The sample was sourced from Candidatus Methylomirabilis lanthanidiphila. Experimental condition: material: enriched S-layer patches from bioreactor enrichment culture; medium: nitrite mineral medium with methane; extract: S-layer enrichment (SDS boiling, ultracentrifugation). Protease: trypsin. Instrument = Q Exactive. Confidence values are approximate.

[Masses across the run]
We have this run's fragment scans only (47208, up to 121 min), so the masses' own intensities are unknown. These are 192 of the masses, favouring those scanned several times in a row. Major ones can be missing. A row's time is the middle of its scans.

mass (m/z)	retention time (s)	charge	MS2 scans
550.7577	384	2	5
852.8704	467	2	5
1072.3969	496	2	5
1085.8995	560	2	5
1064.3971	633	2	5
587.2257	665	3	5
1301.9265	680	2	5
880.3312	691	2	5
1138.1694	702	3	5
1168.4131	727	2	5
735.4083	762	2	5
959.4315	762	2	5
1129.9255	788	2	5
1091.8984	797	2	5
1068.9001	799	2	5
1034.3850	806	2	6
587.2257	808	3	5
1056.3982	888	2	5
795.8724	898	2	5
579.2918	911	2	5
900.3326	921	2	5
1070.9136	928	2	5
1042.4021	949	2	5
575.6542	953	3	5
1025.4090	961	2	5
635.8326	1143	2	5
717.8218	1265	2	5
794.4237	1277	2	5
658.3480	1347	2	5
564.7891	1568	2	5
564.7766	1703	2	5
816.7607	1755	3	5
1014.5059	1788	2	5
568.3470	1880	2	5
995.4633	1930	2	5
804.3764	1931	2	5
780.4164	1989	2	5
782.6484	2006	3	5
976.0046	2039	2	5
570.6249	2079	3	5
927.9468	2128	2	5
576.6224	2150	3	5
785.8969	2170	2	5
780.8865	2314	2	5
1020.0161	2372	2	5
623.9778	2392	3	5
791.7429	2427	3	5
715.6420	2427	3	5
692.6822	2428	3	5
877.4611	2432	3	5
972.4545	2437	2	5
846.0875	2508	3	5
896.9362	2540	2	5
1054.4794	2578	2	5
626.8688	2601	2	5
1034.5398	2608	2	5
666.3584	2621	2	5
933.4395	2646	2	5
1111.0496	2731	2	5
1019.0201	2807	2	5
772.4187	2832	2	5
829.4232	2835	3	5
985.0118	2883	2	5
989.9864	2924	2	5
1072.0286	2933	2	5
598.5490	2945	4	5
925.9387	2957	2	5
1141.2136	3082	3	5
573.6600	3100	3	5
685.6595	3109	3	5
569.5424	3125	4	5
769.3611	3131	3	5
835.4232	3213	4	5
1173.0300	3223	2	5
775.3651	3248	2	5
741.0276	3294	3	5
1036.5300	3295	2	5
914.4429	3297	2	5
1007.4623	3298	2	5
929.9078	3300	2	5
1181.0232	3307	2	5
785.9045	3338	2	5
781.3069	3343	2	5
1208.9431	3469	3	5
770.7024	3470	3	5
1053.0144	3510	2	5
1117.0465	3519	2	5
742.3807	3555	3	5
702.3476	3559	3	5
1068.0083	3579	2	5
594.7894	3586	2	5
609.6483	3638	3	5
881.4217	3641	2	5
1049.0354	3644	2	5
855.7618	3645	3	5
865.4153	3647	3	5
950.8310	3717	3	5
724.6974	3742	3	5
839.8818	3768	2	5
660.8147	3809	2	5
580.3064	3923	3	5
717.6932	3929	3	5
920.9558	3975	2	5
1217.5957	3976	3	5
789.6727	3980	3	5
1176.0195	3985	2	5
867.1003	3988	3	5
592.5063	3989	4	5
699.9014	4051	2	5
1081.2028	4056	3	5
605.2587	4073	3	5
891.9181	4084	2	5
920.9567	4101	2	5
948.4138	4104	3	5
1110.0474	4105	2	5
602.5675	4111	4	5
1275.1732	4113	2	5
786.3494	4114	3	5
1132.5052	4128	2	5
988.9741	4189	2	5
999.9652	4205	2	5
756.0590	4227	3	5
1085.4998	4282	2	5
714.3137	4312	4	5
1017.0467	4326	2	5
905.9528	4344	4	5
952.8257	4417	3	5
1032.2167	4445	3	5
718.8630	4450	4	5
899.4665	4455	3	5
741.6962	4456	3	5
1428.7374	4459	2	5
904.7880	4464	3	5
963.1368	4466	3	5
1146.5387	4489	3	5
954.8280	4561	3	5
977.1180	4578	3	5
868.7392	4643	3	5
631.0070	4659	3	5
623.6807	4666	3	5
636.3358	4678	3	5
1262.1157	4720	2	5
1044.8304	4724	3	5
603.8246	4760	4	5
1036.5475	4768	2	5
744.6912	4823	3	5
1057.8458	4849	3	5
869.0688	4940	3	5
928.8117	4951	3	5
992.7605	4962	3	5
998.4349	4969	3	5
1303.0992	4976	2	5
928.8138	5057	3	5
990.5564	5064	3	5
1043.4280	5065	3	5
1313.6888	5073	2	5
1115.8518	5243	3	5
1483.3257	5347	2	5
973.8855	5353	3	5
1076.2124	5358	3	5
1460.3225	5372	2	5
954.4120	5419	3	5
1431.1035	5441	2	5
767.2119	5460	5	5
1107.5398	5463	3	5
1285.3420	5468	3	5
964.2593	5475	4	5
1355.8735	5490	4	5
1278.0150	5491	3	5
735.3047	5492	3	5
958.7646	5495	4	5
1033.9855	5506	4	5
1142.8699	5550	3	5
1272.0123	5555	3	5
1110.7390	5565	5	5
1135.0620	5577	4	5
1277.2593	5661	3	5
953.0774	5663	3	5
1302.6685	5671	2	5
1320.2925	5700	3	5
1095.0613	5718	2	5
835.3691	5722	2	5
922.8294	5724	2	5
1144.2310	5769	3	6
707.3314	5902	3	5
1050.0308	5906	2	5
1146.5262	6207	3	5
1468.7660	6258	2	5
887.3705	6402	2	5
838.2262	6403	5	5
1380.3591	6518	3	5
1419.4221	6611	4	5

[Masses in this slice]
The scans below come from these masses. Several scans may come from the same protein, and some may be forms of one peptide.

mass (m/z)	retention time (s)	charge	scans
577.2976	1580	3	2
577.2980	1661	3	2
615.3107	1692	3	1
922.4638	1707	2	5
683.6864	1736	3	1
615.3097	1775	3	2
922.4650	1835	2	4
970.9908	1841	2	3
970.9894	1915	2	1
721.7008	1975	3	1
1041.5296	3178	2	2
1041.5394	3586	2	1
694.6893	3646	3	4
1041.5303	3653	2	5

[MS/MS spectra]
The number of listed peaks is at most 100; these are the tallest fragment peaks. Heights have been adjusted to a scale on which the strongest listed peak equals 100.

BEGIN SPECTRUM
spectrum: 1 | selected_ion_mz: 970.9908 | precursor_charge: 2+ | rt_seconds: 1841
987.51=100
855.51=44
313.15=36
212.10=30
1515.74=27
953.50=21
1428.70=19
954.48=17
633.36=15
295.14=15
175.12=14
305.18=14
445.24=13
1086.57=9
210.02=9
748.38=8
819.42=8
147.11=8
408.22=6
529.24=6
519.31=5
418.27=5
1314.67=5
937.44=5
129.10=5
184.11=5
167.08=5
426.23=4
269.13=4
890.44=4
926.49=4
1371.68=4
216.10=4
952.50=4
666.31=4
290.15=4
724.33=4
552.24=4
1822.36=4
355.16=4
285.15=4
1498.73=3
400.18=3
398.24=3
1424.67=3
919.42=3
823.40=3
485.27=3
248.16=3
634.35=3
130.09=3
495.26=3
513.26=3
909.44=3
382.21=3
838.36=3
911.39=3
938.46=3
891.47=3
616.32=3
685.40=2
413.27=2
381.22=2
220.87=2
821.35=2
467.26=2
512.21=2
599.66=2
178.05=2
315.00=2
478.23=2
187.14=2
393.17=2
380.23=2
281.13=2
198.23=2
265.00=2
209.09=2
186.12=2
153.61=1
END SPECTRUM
Peptide candidates:
- PNTLSGGGGNVPAADNTLGTK, probability 99%
From: IPTL-CTERM protein sorting domain-containing protein (MELA_00855, A0A564ZIL9)
Fragment matches: y1-18 = 129.10, y1-17 = 130.09, y1 = 147.11, a2 = 184.11, b2 = 212.10, int(NT) = 216.10, y2 = 248.16, a3 = 285.15, b3-18 = 295.14, y3 = 305.18, b3 = 313.15, int(PAAD) = 355.16, int(NVPA) = 382.21, a4 = 398.24, b4-18 = 408.22, y4 = 418.27, b4 = 426.23, a5 = 485.27, b5-18 = 495.26, b5 = 513.26, y5 = 519.31, y6-17 = 616.32, y6 = 633.36, b8-18 = 666.31, b9-17 = 724.33, y7 = 748.38, y8 = 819.42, b10-17 = 838.36, y9 = 890.44, b11-17 = 937.44, b11 = 954.48, y10 = 987.51, y11 = 1086.57, y14 = 1314.67, y15 = 1371.68, y16 = 1428.70, y17-17 = 1498.73, y17 = 1515.74

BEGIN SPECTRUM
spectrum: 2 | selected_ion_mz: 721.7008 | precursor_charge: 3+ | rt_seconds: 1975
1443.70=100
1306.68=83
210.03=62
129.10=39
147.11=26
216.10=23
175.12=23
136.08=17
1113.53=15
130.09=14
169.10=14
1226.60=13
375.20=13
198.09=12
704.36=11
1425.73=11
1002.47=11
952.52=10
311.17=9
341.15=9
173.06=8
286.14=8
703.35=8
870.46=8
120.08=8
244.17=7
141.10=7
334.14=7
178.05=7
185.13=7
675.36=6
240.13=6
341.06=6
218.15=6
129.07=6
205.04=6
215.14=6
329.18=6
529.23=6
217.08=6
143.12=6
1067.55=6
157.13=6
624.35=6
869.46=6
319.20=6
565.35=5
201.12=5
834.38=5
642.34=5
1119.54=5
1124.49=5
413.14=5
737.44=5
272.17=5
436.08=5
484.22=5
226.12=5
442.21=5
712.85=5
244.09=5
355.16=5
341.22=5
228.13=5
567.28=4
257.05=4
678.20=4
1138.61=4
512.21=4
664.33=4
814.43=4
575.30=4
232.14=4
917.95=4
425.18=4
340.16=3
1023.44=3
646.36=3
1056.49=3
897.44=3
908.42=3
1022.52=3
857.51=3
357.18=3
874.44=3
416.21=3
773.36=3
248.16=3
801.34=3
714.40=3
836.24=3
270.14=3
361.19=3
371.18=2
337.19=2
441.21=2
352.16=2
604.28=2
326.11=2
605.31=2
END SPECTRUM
Peptide candidates:
- NTLSGGGGNVPAADNTLGTKYR, probability 90%
From: IPTL-CTERM protein sorting domain-containing protein (MELA_00855, A0A564ZIL9)
Fragment matches: imm(Y) = 136.08, y1 = 175.12, b2-18 = 198.09, b2 = 216.10, int(PAA) = 240.13, b3-18 = 311.17, b3 = 329.18, int(PAAD) = 355.16, b4 = 416.21, y11^2 = 605.31, y5 = 624.35, y6 = 737.44, y18^2 = 874.44, y19^2 = 917.95, y8 = 952.52, y9 = 1067.55, y12 = 1306.68

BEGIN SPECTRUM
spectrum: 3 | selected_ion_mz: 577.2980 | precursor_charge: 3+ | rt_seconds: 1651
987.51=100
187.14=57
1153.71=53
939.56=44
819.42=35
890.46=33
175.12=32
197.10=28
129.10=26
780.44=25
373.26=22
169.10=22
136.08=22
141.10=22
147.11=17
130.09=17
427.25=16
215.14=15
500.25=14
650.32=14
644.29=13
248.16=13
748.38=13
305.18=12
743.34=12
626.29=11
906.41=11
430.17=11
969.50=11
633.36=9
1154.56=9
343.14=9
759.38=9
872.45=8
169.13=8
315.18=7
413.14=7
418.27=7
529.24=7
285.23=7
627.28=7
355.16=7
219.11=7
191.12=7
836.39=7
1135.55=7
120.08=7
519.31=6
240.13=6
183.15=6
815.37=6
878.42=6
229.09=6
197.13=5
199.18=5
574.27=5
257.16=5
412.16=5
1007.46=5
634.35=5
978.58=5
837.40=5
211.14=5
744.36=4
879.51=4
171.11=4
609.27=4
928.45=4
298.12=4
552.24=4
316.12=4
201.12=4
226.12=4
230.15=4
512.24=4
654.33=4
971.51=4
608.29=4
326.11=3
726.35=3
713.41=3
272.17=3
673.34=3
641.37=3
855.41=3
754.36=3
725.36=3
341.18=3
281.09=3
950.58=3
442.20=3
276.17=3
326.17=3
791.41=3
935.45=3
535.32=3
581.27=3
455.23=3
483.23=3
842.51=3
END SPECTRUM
Compared with scan 1, this peptide measures about 211.09 Da lighter. Shared peaks include scan 1's y3, y4, y5, y6, y7, y8, y9 and y10. Shifted by that mass: scan 1's b4 to 215.14 (b2 here).
Peptide candidates:
- TLSGGGGNVPAADNTLGTK, probability 99%
From: IPTL-CTERM protein sorting domain-containing protein (MELA_00855, A0A564ZIL9)
Fragment matches: y1-18 = 129.10, y1-17 = 130.09, y1 = 147.11, a2 = 187.14, b2-18 = 197.13, y4-17^2 = 201.12, b2 = 215.14, int(GGN) = 229.09, y2-18 = 230.15, int(PAA) = 240.13, y2 = 248.16, y3 = 305.18, b4-18 = 341.18, int(PAAD) = 355.16, y4 = 418.27, b6-18 = 455.23, b7-18 = 512.24, y5 = 519.31, b8-18 = 626.29, y6 = 633.36, b9-18 = 725.36, y7 = 748.38, y8 = 819.42, y9-18 = 872.45, y9 = 890.46, y10-18 = 969.50, y10 = 987.51

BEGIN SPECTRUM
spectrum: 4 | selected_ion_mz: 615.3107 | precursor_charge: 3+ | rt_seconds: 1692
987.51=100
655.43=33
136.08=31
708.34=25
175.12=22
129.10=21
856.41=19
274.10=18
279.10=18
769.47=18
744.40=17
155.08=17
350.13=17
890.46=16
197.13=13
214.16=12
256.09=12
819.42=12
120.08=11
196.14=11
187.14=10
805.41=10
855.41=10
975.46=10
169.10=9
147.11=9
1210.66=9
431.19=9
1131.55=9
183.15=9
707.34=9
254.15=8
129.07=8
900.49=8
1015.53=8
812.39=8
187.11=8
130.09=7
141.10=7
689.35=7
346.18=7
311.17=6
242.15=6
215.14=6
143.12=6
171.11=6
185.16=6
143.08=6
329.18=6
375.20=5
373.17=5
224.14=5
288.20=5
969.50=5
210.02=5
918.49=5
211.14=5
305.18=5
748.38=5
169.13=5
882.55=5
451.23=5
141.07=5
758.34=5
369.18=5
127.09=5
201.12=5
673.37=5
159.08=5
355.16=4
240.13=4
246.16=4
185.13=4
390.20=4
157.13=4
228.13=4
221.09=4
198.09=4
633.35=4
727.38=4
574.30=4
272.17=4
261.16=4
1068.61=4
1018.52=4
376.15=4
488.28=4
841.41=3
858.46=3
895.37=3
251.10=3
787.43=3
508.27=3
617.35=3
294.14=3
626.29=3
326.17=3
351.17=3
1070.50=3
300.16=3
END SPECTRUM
Against scan 1, the neutral mass is about 97.06 Da lighter. Recurring here: that scan's y1, y3, y6, y7, y8, y9 and y10. Shifted by that mass: scan 1's b4 to 329.18 (b3 here).
Peptide candidates:
- NTLSGGGGNVPAADNTLGTK, probability 90%
From: IPTL-CTERM protein sorting domain-containing protein (MELA_00855, A0A564ZIL9)
Fragment matches: y1-18 = 129.10, y1-17 = 130.09, y1 = 147.11, b2-18 = 198.09, y4-17^2 = 201.12, int(PAA) = 240.13, y3 = 305.18, b3-18 = 311.17, b3 = 329.18, int(PAAD) = 355.16, b8-18 = 626.29, y6 = 633.35, y7 = 748.38, b9 = 758.34, y8 = 819.42, y9 = 890.46, y10-18 = 969.50, y10 = 987.51

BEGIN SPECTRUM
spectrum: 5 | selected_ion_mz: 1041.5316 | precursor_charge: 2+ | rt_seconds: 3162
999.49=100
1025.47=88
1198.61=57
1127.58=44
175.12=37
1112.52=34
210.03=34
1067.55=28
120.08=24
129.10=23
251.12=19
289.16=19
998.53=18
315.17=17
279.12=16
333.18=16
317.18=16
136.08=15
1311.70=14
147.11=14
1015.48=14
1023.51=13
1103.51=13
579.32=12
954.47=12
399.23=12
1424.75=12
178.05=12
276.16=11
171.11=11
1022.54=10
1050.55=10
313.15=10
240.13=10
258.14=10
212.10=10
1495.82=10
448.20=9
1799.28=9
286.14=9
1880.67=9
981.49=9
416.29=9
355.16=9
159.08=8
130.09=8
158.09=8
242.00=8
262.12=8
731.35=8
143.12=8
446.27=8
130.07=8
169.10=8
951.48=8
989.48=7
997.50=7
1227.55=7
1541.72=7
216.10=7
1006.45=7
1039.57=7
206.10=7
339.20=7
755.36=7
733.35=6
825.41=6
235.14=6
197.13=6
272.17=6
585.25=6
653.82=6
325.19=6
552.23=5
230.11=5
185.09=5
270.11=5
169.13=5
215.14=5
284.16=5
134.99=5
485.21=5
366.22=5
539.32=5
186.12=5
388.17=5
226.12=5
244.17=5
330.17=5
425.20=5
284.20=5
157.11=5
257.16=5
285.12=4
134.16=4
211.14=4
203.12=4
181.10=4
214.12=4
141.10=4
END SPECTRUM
Peptide candidates:
- LPNTLSGGGGNVPAADNTLGT[+27.9949]K, probability 25%
- LPNTLSGGGGNVPAADNTLGTK[+27.9949], probability 15%
From: IPTL-CTERM protein sorting domain-containing protein (MELA_00855, A0A564ZIL9), if the peptide is right
Fragment matches, taking the likeliest candidate: y1-18 = 129.10, y1-17 = 130.09, y1 = 147.11, b2 = 211.14, y2-18 = 258.14, y2 = 276.16, y3-18 = 315.17, b3 = 325.19, y3 = 333.18, y4 = 446.27, b5 = 539.32, y10-18 = 997.50, b12 = 1067.55

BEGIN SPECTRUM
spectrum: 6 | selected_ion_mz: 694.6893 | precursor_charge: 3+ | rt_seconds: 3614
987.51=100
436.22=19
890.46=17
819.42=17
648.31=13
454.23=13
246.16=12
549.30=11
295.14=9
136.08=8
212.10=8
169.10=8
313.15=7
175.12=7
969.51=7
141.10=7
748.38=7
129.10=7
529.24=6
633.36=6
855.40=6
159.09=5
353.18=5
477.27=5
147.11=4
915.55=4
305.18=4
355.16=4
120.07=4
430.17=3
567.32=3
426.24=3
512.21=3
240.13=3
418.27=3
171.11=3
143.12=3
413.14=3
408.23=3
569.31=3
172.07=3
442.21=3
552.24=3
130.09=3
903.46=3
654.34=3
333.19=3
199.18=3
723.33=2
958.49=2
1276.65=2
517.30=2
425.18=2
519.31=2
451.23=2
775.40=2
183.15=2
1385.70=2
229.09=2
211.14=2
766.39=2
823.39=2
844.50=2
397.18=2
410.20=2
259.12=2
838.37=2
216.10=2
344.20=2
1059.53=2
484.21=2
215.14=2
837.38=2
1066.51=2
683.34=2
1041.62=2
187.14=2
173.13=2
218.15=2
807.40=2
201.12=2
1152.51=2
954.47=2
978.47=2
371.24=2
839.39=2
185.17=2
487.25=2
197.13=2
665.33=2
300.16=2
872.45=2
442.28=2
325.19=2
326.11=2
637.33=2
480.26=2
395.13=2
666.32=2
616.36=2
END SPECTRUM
Compared with scan 1, the neutral mass is about 141.08 Da heavier. The peaks in common include scan 1's y3, y4, y5, y6, y7, y8, y9 and y10. Shifted by that mass: that scan's b2 to 353.18 (b3 here), b3 to 454.23 (b4 here), b4 to 567.32 (b5 here), b5 to 654.34 (b6 here).
Peptide candidates:
- [+27.9949]-LPNTLSGGGGNVPAADNTLGTK, probability 60%
- LPNT[+27.9949]LSGGGGNVPAADNTLGTK, probability 30%
From: IPTL-CTERM protein sorting domain-containing protein (MELA_00855, A0A564ZIL9)
Fragment matches, taking the likeliest candidate: y1-18 = 129.10, y1-17 = 130.09, int(PA-28) = 141.10, int(LG-28) = 143.12, y1 = 147.11, int(PA) = 169.10, int(LG) = 171.11, int(GN) = 172.07, int(TL-28) = 187.14, int(VP) = 197.13, y4-17^2 = 201.12, a2 = 211.14, int(PN) = 212.10, int(TL) = 215.14, int(NT) = 216.10, int(GGN) = 229.09, int(PAA) = 240.13, int(PNT-18) = 295.14, y3 = 305.18, int(PNT) = 313.15, a3 = 325.19, b3 = 353.18, int(PAAD) = 355.16, y4 = 418.27, a4 = 426.24, b4-18 = 436.22, b4 = 454.23, y5 = 519.31, b5-18 = 549.30, b5 = 567.32, y6 = 633.36, b6-17 = 637.33, b6 = 654.34, y7 = 748.38, b9-18 = 807.40, y8 = 819.42, y9-18 = 872.45, y9 = 890.46, y10-18 = 969.51, b11-18 = 978.47, y10 = 987.51

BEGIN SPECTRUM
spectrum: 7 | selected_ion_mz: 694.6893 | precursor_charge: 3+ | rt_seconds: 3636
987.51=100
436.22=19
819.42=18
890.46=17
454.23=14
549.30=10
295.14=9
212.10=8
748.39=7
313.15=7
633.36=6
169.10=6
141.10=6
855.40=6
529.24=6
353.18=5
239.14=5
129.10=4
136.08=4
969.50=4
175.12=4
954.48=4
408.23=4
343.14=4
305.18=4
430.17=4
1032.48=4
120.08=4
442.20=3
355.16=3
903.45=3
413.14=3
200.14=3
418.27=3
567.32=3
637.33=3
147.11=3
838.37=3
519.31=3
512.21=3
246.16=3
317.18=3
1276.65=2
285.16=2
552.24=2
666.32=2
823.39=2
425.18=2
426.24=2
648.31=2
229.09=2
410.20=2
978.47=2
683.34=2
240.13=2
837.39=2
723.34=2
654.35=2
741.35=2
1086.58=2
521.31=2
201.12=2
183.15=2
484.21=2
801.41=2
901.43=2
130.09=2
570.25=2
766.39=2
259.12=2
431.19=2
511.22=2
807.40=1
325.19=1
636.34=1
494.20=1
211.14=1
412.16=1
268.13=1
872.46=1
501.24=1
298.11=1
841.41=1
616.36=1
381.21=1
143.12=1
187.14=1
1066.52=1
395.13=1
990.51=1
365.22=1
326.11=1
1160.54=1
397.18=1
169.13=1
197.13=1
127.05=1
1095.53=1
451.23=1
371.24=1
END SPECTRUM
Compared with scan 1, the neutral mass is about 141.08 Da heavier. Shared peaks include that scan's y4, y5, y6, y7, y8, y9, y10 and y11. Shifted by that mass: scan 1's b2 to 353.18 (b3 here), b3 to 454.23 (b4 here), b4 to 567.32 (b5 here), b5 to 654.35 (b6 here), b11 to 1095.53 (b12 here).
Peptide candidates:
- [+27.9949]-LPNTLSGGGGNVPAADNTLGTK, probability 85%
From: IPTL-CTERM protein sorting domain-containing protein (MELA_00855, A0A564ZIL9)
Fragment matches: y1-18 = 129.10, y1-17 = 130.09, int(PA-28) = 141.10, y1 = 147.11, int(PA) = 169.10, int(VP-28) = 169.13, int(VP) = 197.13, y4-17^2 = 201.12, a2 = 211.14, int(PN) = 212.10, int(GGN) = 229.09, b2 = 239.14, int(PAA) = 240.13, int(PNT-18) = 295.14, y3 = 305.18, int(PNT) = 313.15, a3 = 325.19, b3 = 353.18, int(PAAD) = 355.16, y4 = 418.27, b4-18 = 436.22, b4 = 454.23, y5 = 519.31, b5-18 = 549.30, b5 = 567.32, int(PAADNT) = 570.25, y6 = 633.36, b6-18 = 636.34, b6 = 654.35, y7 = 748.39, y8-18 = 801.41, b9-18 = 807.40, y8 = 819.42, y9 = 890.46, y10-18 = 969.50, b11-18 = 978.47, y10 = 987.51, y11 = 1086.58, b12 = 1095.53

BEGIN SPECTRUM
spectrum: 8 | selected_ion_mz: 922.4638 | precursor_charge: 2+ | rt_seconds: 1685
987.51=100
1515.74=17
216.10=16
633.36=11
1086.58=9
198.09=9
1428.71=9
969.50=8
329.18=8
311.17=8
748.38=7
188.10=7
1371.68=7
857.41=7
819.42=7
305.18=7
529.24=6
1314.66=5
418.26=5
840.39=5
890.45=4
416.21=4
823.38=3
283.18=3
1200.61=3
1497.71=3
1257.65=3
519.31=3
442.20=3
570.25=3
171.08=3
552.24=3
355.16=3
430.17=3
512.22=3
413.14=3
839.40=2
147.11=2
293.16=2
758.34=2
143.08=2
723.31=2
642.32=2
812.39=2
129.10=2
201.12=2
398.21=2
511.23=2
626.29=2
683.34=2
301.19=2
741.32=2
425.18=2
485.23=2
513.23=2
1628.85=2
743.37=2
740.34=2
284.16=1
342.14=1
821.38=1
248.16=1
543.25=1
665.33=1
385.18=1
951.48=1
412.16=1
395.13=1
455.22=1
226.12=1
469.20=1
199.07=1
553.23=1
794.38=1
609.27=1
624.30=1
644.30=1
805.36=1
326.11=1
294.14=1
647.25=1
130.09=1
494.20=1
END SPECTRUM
Same neutral mass as scan 4, in a different charge state and at about the same time. The peaks in common include scan 4's b9, y1, y3, y6, y7, y8, y9 and y10.
Peptide candidates:
- NTLSGGGGNVPAADNTLGTK, probability 99%
From: IPTL-CTERM protein sorting domain-containing protein (MELA_00855, A0A564ZIL9)
Fragment matches: y1-18 = 129.10, y1-17 = 130.09, int(AA) = 143.08, y1 = 147.11, a2 = 188.10, b2-18 = 198.09, b2-17 = 199.07, int(LS) = 201.12, b2 = 216.10, y2 = 248.16, a3 = 301.19, y3 = 305.18, b3-18 = 311.17, b3 = 329.18, int(PAAD) = 355.16, b4-18 = 398.21, b4 = 416.21, y4 = 418.26, b5-18 = 455.22, int(PAADN) = 469.20, b6-17 = 513.23, y5 = 519.31, b7-17 = 570.25, b8-18 = 626.29, y6 = 633.36, b8 = 644.30, b9-18 = 740.34, b9-17 = 741.32, y7 = 748.38, b9 = 758.34, y8 = 819.42, b10-18 = 839.40, b10-17 = 840.39, b10 = 857.41, y9 = 890.45, y10-18 = 969.50, y10 = 987.51, y11 = 1086.58, y12 = 1200.61, y13 = 1257.65, y14 = 1314.66, y15 = 1371.68, y16 = 1428.71, y17 = 1515.74

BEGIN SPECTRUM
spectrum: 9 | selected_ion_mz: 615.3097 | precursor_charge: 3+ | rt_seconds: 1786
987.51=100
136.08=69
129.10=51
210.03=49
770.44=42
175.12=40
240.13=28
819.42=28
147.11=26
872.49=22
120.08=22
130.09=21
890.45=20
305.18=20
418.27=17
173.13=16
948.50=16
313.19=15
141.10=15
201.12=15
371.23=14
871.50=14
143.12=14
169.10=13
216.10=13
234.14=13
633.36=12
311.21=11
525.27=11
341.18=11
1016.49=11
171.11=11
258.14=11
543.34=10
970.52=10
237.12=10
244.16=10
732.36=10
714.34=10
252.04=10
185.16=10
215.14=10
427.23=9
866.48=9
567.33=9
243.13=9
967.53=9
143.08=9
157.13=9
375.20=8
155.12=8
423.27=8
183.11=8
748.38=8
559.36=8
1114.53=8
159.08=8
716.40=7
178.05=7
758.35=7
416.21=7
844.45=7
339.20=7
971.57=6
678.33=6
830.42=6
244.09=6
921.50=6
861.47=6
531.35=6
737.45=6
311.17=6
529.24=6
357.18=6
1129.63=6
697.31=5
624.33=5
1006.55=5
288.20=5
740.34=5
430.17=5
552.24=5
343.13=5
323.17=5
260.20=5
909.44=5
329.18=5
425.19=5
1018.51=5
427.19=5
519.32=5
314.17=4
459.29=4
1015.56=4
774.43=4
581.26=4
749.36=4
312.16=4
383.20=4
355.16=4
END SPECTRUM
Same precursor as scan 4, but 2 min later. The peaks in common include scan 4's b9, y1, y3, y6, y7, y8, y9 and y10.
Peptide candidates:
- NTLSGGGGNVPAADNTLGTK, probability 99%
From: IPTL-CTERM protein sorting domain-containing protein (MELA_00855, A0A564ZIL9)
Fragment matches: y1-18 = 129.10, y1-17 = 130.09, y1 = 147.11, y4-17^2 = 201.12, b2 = 216.10, int(PAA) = 240.13, int(LSG) = 258.14, y3 = 305.18, b3-18 = 311.17, b3-17 = 312.16, b3 = 329.18, int(VPAA) = 339.20, int(PAAD) = 355.16, b4 = 416.21, y4 = 418.27, y5 = 519.32, y6 = 633.36, b9-18 = 740.34, y7 = 748.38, y17-18^2 = 749.36, b9 = 758.35, y8 = 819.42, y9 = 890.45, y10 = 987.51

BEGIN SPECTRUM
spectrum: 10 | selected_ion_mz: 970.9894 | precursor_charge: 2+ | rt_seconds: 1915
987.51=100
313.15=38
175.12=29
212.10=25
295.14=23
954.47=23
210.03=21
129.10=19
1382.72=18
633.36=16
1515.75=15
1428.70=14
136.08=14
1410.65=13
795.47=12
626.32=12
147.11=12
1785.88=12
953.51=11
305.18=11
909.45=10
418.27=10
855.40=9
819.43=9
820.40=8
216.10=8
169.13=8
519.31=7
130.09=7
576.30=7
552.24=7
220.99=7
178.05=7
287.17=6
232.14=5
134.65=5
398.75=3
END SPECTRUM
The same precursor as scan 1. Recurring here: scan 1's y3, y4, y5, y6, y8, y10, y16 and y17.
Peptide candidates:
- PNTLSGGGGNVPAADNTLGTK, probability 99%
From: IPTL-CTERM protein sorting domain-containing protein (MELA_00855, A0A564ZIL9)
Fragment matches: y1-17 = 130.09, y1 = 147.11, b2 = 212.10, int(NT) = 216.10, y3-18 = 287.17, b3-18 = 295.14, y3 = 305.18, b3 = 313.15, y4 = 418.27, y5 = 519.31, y6 = 633.36, y8 = 819.43, b10 = 855.40, b11 = 954.47, y10 = 987.51, y16 = 1428.70, y17 = 1515.75

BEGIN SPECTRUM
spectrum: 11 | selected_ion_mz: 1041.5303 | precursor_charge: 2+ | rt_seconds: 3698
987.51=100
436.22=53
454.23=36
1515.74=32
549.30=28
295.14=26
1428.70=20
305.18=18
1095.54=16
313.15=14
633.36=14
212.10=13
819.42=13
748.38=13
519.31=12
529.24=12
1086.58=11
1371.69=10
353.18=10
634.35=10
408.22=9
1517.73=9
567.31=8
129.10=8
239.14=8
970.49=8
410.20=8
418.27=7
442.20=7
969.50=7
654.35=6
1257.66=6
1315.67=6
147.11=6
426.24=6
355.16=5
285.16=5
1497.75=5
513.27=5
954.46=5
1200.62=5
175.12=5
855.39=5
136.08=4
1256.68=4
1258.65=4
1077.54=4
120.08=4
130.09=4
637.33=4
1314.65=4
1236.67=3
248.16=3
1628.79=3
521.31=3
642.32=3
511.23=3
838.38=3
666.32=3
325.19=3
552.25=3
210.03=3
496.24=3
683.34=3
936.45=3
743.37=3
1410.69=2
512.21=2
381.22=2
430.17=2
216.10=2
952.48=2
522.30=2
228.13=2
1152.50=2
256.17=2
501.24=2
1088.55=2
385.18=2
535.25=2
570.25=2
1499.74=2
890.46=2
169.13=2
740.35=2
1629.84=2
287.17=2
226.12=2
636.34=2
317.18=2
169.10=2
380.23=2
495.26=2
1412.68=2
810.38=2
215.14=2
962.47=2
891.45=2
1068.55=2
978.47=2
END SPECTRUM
Same neutral mass as scan 7, in a different charge state. Recurring here: that scan's y4, y5, y6, y7, y8, y9, y10 and y11.
Peptide candidates:
- [+27.9949]-LPNTLSGGGGNVPAADNTLGTK, probability 90%
From: IPTL-CTERM protein sorting domain-containing protein (MELA_00855, A0A564ZIL9)
Fragment matches: y1-18 = 129.10, y1-17 = 130.09, y1 = 147.11, int(PA) = 169.10, int(PN) = 212.10, int(TL) = 215.14, int(NT) = 216.10, b2 = 239.14, y2 = 248.16, y3-18 = 287.17, int(PNT-18) = 295.14, y3 = 305.18, int(PNT) = 313.15, a3 = 325.19, b3 = 353.18, int(PAAD) = 355.16, y4 = 418.27, a4 = 426.24, b4-18 = 436.22, b4 = 454.23, int(PNTLS) = 513.27, y5 = 519.31, b5-18 = 549.30, b5 = 567.31, int(PAADNT) = 570.25, y6 = 633.36, b6-18 = 636.34, b6 = 654.35, y7 = 748.38, y8 = 819.42, y9 = 890.46, y21-17^2 = 962.47, y10-18 = 969.50, y10-17 = 970.49, b11-18 = 978.47, y10 = 987.51, b12-18 = 1077.54, y11 = 1086.58, b12 = 1095.54, y12 = 1200.62, y14 = 1314.65, y15 = 1371.69, y16-18 = 1410.69, y16 = 1428.70, y17 = 1515.74

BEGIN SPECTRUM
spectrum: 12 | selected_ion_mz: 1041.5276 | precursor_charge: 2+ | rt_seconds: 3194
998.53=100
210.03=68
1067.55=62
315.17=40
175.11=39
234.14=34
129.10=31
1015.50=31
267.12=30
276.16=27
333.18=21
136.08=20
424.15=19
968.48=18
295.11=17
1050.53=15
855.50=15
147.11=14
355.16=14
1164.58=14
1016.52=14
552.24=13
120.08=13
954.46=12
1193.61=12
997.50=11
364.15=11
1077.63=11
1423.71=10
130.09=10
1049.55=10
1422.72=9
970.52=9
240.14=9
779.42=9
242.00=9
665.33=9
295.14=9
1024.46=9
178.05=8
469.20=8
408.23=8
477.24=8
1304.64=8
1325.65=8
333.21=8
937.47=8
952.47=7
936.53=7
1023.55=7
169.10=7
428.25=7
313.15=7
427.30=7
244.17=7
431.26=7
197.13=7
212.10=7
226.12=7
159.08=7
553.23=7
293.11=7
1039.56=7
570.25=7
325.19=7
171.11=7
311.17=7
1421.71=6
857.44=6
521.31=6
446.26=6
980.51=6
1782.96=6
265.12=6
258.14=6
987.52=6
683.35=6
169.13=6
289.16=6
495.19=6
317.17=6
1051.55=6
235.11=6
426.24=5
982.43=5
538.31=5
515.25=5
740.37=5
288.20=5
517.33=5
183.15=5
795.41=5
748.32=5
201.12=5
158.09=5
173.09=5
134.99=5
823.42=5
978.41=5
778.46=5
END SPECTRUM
Peptide candidates:
- LPNTLSGGGGNVPAADNTLGTK[+27.9949], probability 35%
From: IPTL-CTERM protein sorting domain-containing protein (MELA_00855, A0A564ZIL9), if the peptide is right
Fragment matches: y1 = 175.11, a2 = 183.15, int(PAA) = 240.14, y2-18 = 258.14, y2 = 276.16, int(PNT-18) = 295.14, int(NVP) = 311.17, int(PNT) = 313.15, y3-18 = 315.17, b3 = 325.19, y3 = 333.18, int(PAAD) = 355.16, b4-18 = 408.23, b4 = 426.24, y4-18 = 428.25, y4 = 446.26, int(PAADN) = 469.20, b5-18 = 521.31, int(PAADNT) = 570.25, b11 = 968.48, y10-18 = 997.50, y10 = 1015.50, b12-18 = 1049.55, b12-17 = 1050.53, b12 = 1067.55, b13 = 1164.58, y14-17 = 1325.65, b16 = 1421.71, b16 M+1 = 1422.72

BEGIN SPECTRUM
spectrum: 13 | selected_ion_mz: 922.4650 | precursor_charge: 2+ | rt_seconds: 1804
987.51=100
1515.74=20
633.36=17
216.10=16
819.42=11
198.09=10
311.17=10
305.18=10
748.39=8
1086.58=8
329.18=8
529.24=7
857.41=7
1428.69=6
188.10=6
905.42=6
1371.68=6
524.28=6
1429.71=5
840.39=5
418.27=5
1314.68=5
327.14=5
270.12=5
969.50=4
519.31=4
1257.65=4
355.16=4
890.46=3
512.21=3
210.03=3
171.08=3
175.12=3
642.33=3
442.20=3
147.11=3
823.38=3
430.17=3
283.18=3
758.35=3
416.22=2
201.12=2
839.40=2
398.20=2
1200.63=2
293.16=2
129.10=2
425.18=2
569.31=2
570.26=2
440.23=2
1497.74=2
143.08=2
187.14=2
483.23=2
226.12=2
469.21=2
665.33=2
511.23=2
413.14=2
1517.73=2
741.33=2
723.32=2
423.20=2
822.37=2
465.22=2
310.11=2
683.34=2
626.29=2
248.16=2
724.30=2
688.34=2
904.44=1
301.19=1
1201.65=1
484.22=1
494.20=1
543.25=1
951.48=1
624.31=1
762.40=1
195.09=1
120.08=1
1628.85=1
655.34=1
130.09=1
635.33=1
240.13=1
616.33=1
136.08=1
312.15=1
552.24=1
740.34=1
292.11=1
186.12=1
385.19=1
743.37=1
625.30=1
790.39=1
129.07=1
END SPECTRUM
Same precursor as scan 8, but 2 min later. Shared peaks include scan 8's y9, y10, y11, y12, y13, y14, y15 and y17.
Peptide candidates:
- NTLSGGGGNVPAADNTLGTK, probability 99%
From: IPTL-CTERM protein sorting domain-containing protein (MELA_00855, A0A564ZIL9)
Fragment matches: y1-18 = 129.10, y1-17 = 130.09, int(AA) = 143.08, y1 = 147.11, a2 = 188.10, b2-18 = 198.09, int(LS) = 201.12, b2 = 216.10, int(PAA) = 240.13, y2 = 248.16, a3 = 301.19, y3 = 305.18, b3-18 = 311.17, b3-17 = 312.15, b3 = 329.18, int(PAAD) = 355.16, b4-18 = 398.20, b4 = 416.22, y4 = 418.27, int(PAADN) = 469.21, y5 = 519.31, y6-17 = 616.33, b8-18 = 626.29, y6 = 633.36, y7 = 748.39, b9 = 758.35, y8 = 819.42, b10-18 = 839.40, b10-17 = 840.39, b10 = 857.41, y9 = 890.46, y10-18 = 969.50, y10 = 987.51, y11 = 1086.58, y12 = 1200.63, y13 = 1257.65, y14 = 1314.68, y15 = 1371.68, y17-18 = 1497.74, y17 = 1515.74

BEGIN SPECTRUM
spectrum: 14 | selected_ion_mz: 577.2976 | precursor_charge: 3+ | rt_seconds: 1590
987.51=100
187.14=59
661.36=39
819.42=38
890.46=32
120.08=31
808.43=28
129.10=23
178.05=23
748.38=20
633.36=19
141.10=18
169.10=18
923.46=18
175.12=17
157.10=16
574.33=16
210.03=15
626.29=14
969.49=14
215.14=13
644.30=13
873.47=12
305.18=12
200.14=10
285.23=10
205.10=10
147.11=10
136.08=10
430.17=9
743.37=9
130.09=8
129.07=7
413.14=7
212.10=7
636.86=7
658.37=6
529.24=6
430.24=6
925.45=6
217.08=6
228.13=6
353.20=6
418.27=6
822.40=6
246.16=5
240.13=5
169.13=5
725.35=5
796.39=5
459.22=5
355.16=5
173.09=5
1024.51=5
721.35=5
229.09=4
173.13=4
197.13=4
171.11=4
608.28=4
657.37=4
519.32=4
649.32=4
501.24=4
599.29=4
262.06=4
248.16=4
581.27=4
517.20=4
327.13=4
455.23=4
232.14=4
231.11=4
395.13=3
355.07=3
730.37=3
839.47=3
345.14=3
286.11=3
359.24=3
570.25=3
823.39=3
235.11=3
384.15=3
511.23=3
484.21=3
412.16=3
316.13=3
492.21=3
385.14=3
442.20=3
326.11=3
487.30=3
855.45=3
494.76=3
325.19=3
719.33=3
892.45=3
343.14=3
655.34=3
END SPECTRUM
Same precursor as scan 3. Shared peaks include that scan's y3, y4, y5, y6, y7, y8, y9 and y10.
Peptide candidates:
- TLSGGGGNVPAADNTLGTK, probability 99%
From: IPTL-CTERM protein sorting domain-containing protein (MELA_00855, A0A564ZIL9)
Fragment matches: y1-18 = 129.10, y1-17 = 130.09, int(PA-28) = 141.10, y1 = 147.11, int(PA) = 169.10, int(LG) = 171.11, a2 = 187.14, b2-18 = 197.13, b2 = 215.14, int(GGN) = 229.09, int(PAA) = 240.13, y2 = 248.16, int(GGGN) = 286.11, y3 = 305.18, int(PAAD) = 355.16, y4 = 418.27, b6-18 = 455.23, y5 = 519.32, int(PAADNT) = 570.25, b8-18 = 626.29, y6 = 633.36, b8 = 644.30, y14-17^2 = 649.32, y7-18 = 730.37, b9 = 743.37, y7 = 748.38, y8 = 819.42, b10-17 = 823.39, y9 = 890.46, y10-18 = 969.49, y10 = 987.51

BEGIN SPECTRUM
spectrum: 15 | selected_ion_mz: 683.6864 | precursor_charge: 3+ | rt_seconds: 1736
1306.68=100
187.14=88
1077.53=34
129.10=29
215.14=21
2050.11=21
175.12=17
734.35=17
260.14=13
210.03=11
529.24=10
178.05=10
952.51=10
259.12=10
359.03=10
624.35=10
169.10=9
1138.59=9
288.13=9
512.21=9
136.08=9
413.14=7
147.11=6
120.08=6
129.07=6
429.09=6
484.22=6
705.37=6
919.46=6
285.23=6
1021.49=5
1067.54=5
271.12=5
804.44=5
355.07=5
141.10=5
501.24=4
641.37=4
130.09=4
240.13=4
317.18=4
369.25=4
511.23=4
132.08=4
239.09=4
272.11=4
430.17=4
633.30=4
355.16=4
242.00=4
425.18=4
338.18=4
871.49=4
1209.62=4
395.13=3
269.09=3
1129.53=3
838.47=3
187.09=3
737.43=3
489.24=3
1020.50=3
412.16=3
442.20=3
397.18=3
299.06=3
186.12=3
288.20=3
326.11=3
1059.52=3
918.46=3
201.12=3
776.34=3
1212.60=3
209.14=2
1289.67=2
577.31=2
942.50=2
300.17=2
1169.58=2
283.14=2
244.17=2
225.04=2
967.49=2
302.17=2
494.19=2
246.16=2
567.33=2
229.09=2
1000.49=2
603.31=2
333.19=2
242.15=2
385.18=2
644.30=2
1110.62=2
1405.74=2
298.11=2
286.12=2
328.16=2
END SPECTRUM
Relative to scan 2, the neutral mass is about 114.04 Da lighter. The peaks in common include scan 2's y1, y5, y6, y8, y9 and y12. Shifted by that mass: that scan's b3 to 215.14 (b2 here), b4 to 302.17 (b3 here).
Peptide candidates:
- TLSGGGGNVPAADNTLGTKYR, probability 99%
From: IPTL-CTERM protein sorting domain-containing protein (MELA_00855, A0A564ZIL9)
Fragment matches: imm(Y) = 136.08, int(PA-28) = 141.10, int(PA) = 169.10, y1 = 175.12, a2 = 187.14, int(LS) = 201.12, b2 = 215.14, int(GGN) = 229.09, int(PAA) = 240.13, int(GGGN) = 286.12, b3 = 302.17, y2 = 338.18, int(PAAD) = 355.16, y4 = 567.33, y5 = 624.35, b8 = 644.30, y6 = 737.43, y7 = 838.47, y8 = 952.51, y9 = 1067.54, y10 = 1138.59, y11 = 1209.62, y12-17 = 1289.67, y12 = 1306.68, y13 = 1405.74

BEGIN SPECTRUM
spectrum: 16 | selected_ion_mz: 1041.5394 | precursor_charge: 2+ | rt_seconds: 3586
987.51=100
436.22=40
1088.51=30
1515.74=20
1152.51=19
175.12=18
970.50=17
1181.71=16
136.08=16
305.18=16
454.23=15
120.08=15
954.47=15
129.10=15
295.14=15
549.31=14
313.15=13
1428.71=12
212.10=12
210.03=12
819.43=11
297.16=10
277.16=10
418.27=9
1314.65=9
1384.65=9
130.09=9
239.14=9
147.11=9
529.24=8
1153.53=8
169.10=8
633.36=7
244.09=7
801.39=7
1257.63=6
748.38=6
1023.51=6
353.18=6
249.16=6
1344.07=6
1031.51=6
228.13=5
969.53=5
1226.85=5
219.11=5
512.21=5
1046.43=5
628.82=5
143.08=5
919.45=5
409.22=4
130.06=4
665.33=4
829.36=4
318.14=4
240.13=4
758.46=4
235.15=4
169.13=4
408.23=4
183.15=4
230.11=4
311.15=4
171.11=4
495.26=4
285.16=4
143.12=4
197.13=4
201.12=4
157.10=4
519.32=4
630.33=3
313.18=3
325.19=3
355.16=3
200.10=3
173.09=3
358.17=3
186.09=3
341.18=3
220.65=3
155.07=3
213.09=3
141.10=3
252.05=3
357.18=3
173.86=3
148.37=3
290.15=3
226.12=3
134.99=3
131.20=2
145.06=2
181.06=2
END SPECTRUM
Same neutral mass as scan 7, at another charge. The peaks in common include scan 7's y1, y3, y4, y5, y6, y7, y8 and y10.
Peptide candidates:
- [+27.9949]-LPNTLSGGGGNVPAADNTLGTK, probability 90%
From: IPTL-CTERM protein sorting domain-containing protein (MELA_00855, A0A564ZIL9)
Fragment matches: y1-18 = 129.10, y1-17 = 130.09, int(PA-28) = 141.10, int(AA) = 143.08, int(LG-28) = 143.12, int(SG) = 145.06, y1 = 147.11, int(PA) = 169.10, int(VP-28) = 169.13, int(LG) = 171.11, int(VP) = 197.13, int(LS) = 201.12, int(PN) = 212.10, b2 = 239.14, int(PAA) = 240.13, int(PNT-18) = 295.14, y3 = 305.18, int(PNT) = 313.15, a3 = 325.19, b3 = 353.18, int(PAAD) = 355.16, y4 = 418.27, b4-18 = 436.22, b4 = 454.23, y5 = 519.32, b5-18 = 549.31, y6 = 633.36, y7 = 748.38, y8 = 819.43, y10-17 = 970.50, y10 = 987.51, y13 = 1257.63, y14 = 1314.65, y16 = 1428.71, y17 = 1515.74

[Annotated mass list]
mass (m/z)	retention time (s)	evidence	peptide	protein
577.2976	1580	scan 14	TLSGGGGNVPAADNTLGTK	IPTL-CTERM protein sorting domain-containing protein (A0A564ZIL9)
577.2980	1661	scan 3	TLSGGGGNVPAADNTLGTK	IPTL-CTERM protein sorting domain-containing protein (A0A564ZIL9)
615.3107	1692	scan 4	NTLSGGGGNVPAADNTLGTK	IPTL-CTERM protein sorting domain-containing protein (A0A564ZIL9)
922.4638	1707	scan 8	NTLSGGGGNVPAADNTLGTK	IPTL-CTERM protein sorting domain-containing protein (A0A564ZIL9)
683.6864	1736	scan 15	TLSGGGGNVPAADNTLGTKYR	IPTL-CTERM protein sorting domain-containing protein (A0A564ZIL9)
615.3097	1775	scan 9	NTLSGGGGNVPAADNTLGTK	IPTL-CTERM protein sorting domain-containing protein (A0A564ZIL9)
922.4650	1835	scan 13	NTLSGGGGNVPAADNTLGTK	IPTL-CTERM protein sorting domain-containing protein (A0A564ZIL9)
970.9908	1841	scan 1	PNTLSGGGGNVPAADNTLGTK	IPTL-CTERM protein sorting domain-containing protein (A0A564ZIL9)
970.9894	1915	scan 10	PNTLSGGGGNVPAADNTLGTK	IPTL-CTERM protein sorting domain-containing protein (A0A564ZIL9)
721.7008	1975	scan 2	NTLSGGGGNVPAADNTLGTKYR	IPTL-CTERM protein sorting domain-containing protein (A0A564ZIL9)
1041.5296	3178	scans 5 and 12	LPNTLSGGGGNVPAADNTLGTK[+27.9949] (only a guess)	IPTL-CTERM protein sorting domain-containing protein (A0A564ZIL9), if the peptide is right
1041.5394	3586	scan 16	[+27.9949]-LPNTLSGGGGNVPAADNTLGTK	IPTL-CTERM protein sorting domain-containing protein (A0A564ZIL9)
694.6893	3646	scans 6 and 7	[+27.9949]-LPNTLSGGGGNVPAADNTLGTK	IPTL-CTERM protein sorting domain-containing protein (A0A564ZIL9)
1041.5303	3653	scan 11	[+27.9949]-LPNTLSGGGGNVPAADNTLGTK	IPTL-CTERM protein sorting domain-containing protein (A0A564ZIL9)

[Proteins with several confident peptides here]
- Scans 1, 2, 3, 4, 6, 7, 8, 9, 10, 11, 13, 14, 15 and 16: 6 peptides of IPTL-CTERM protein sorting domain-containing protein (MELA_00855, A0A564ZIL9). These scans cover residues 150-173 of its 316 residues. Scans 5 and 12 may belong here too.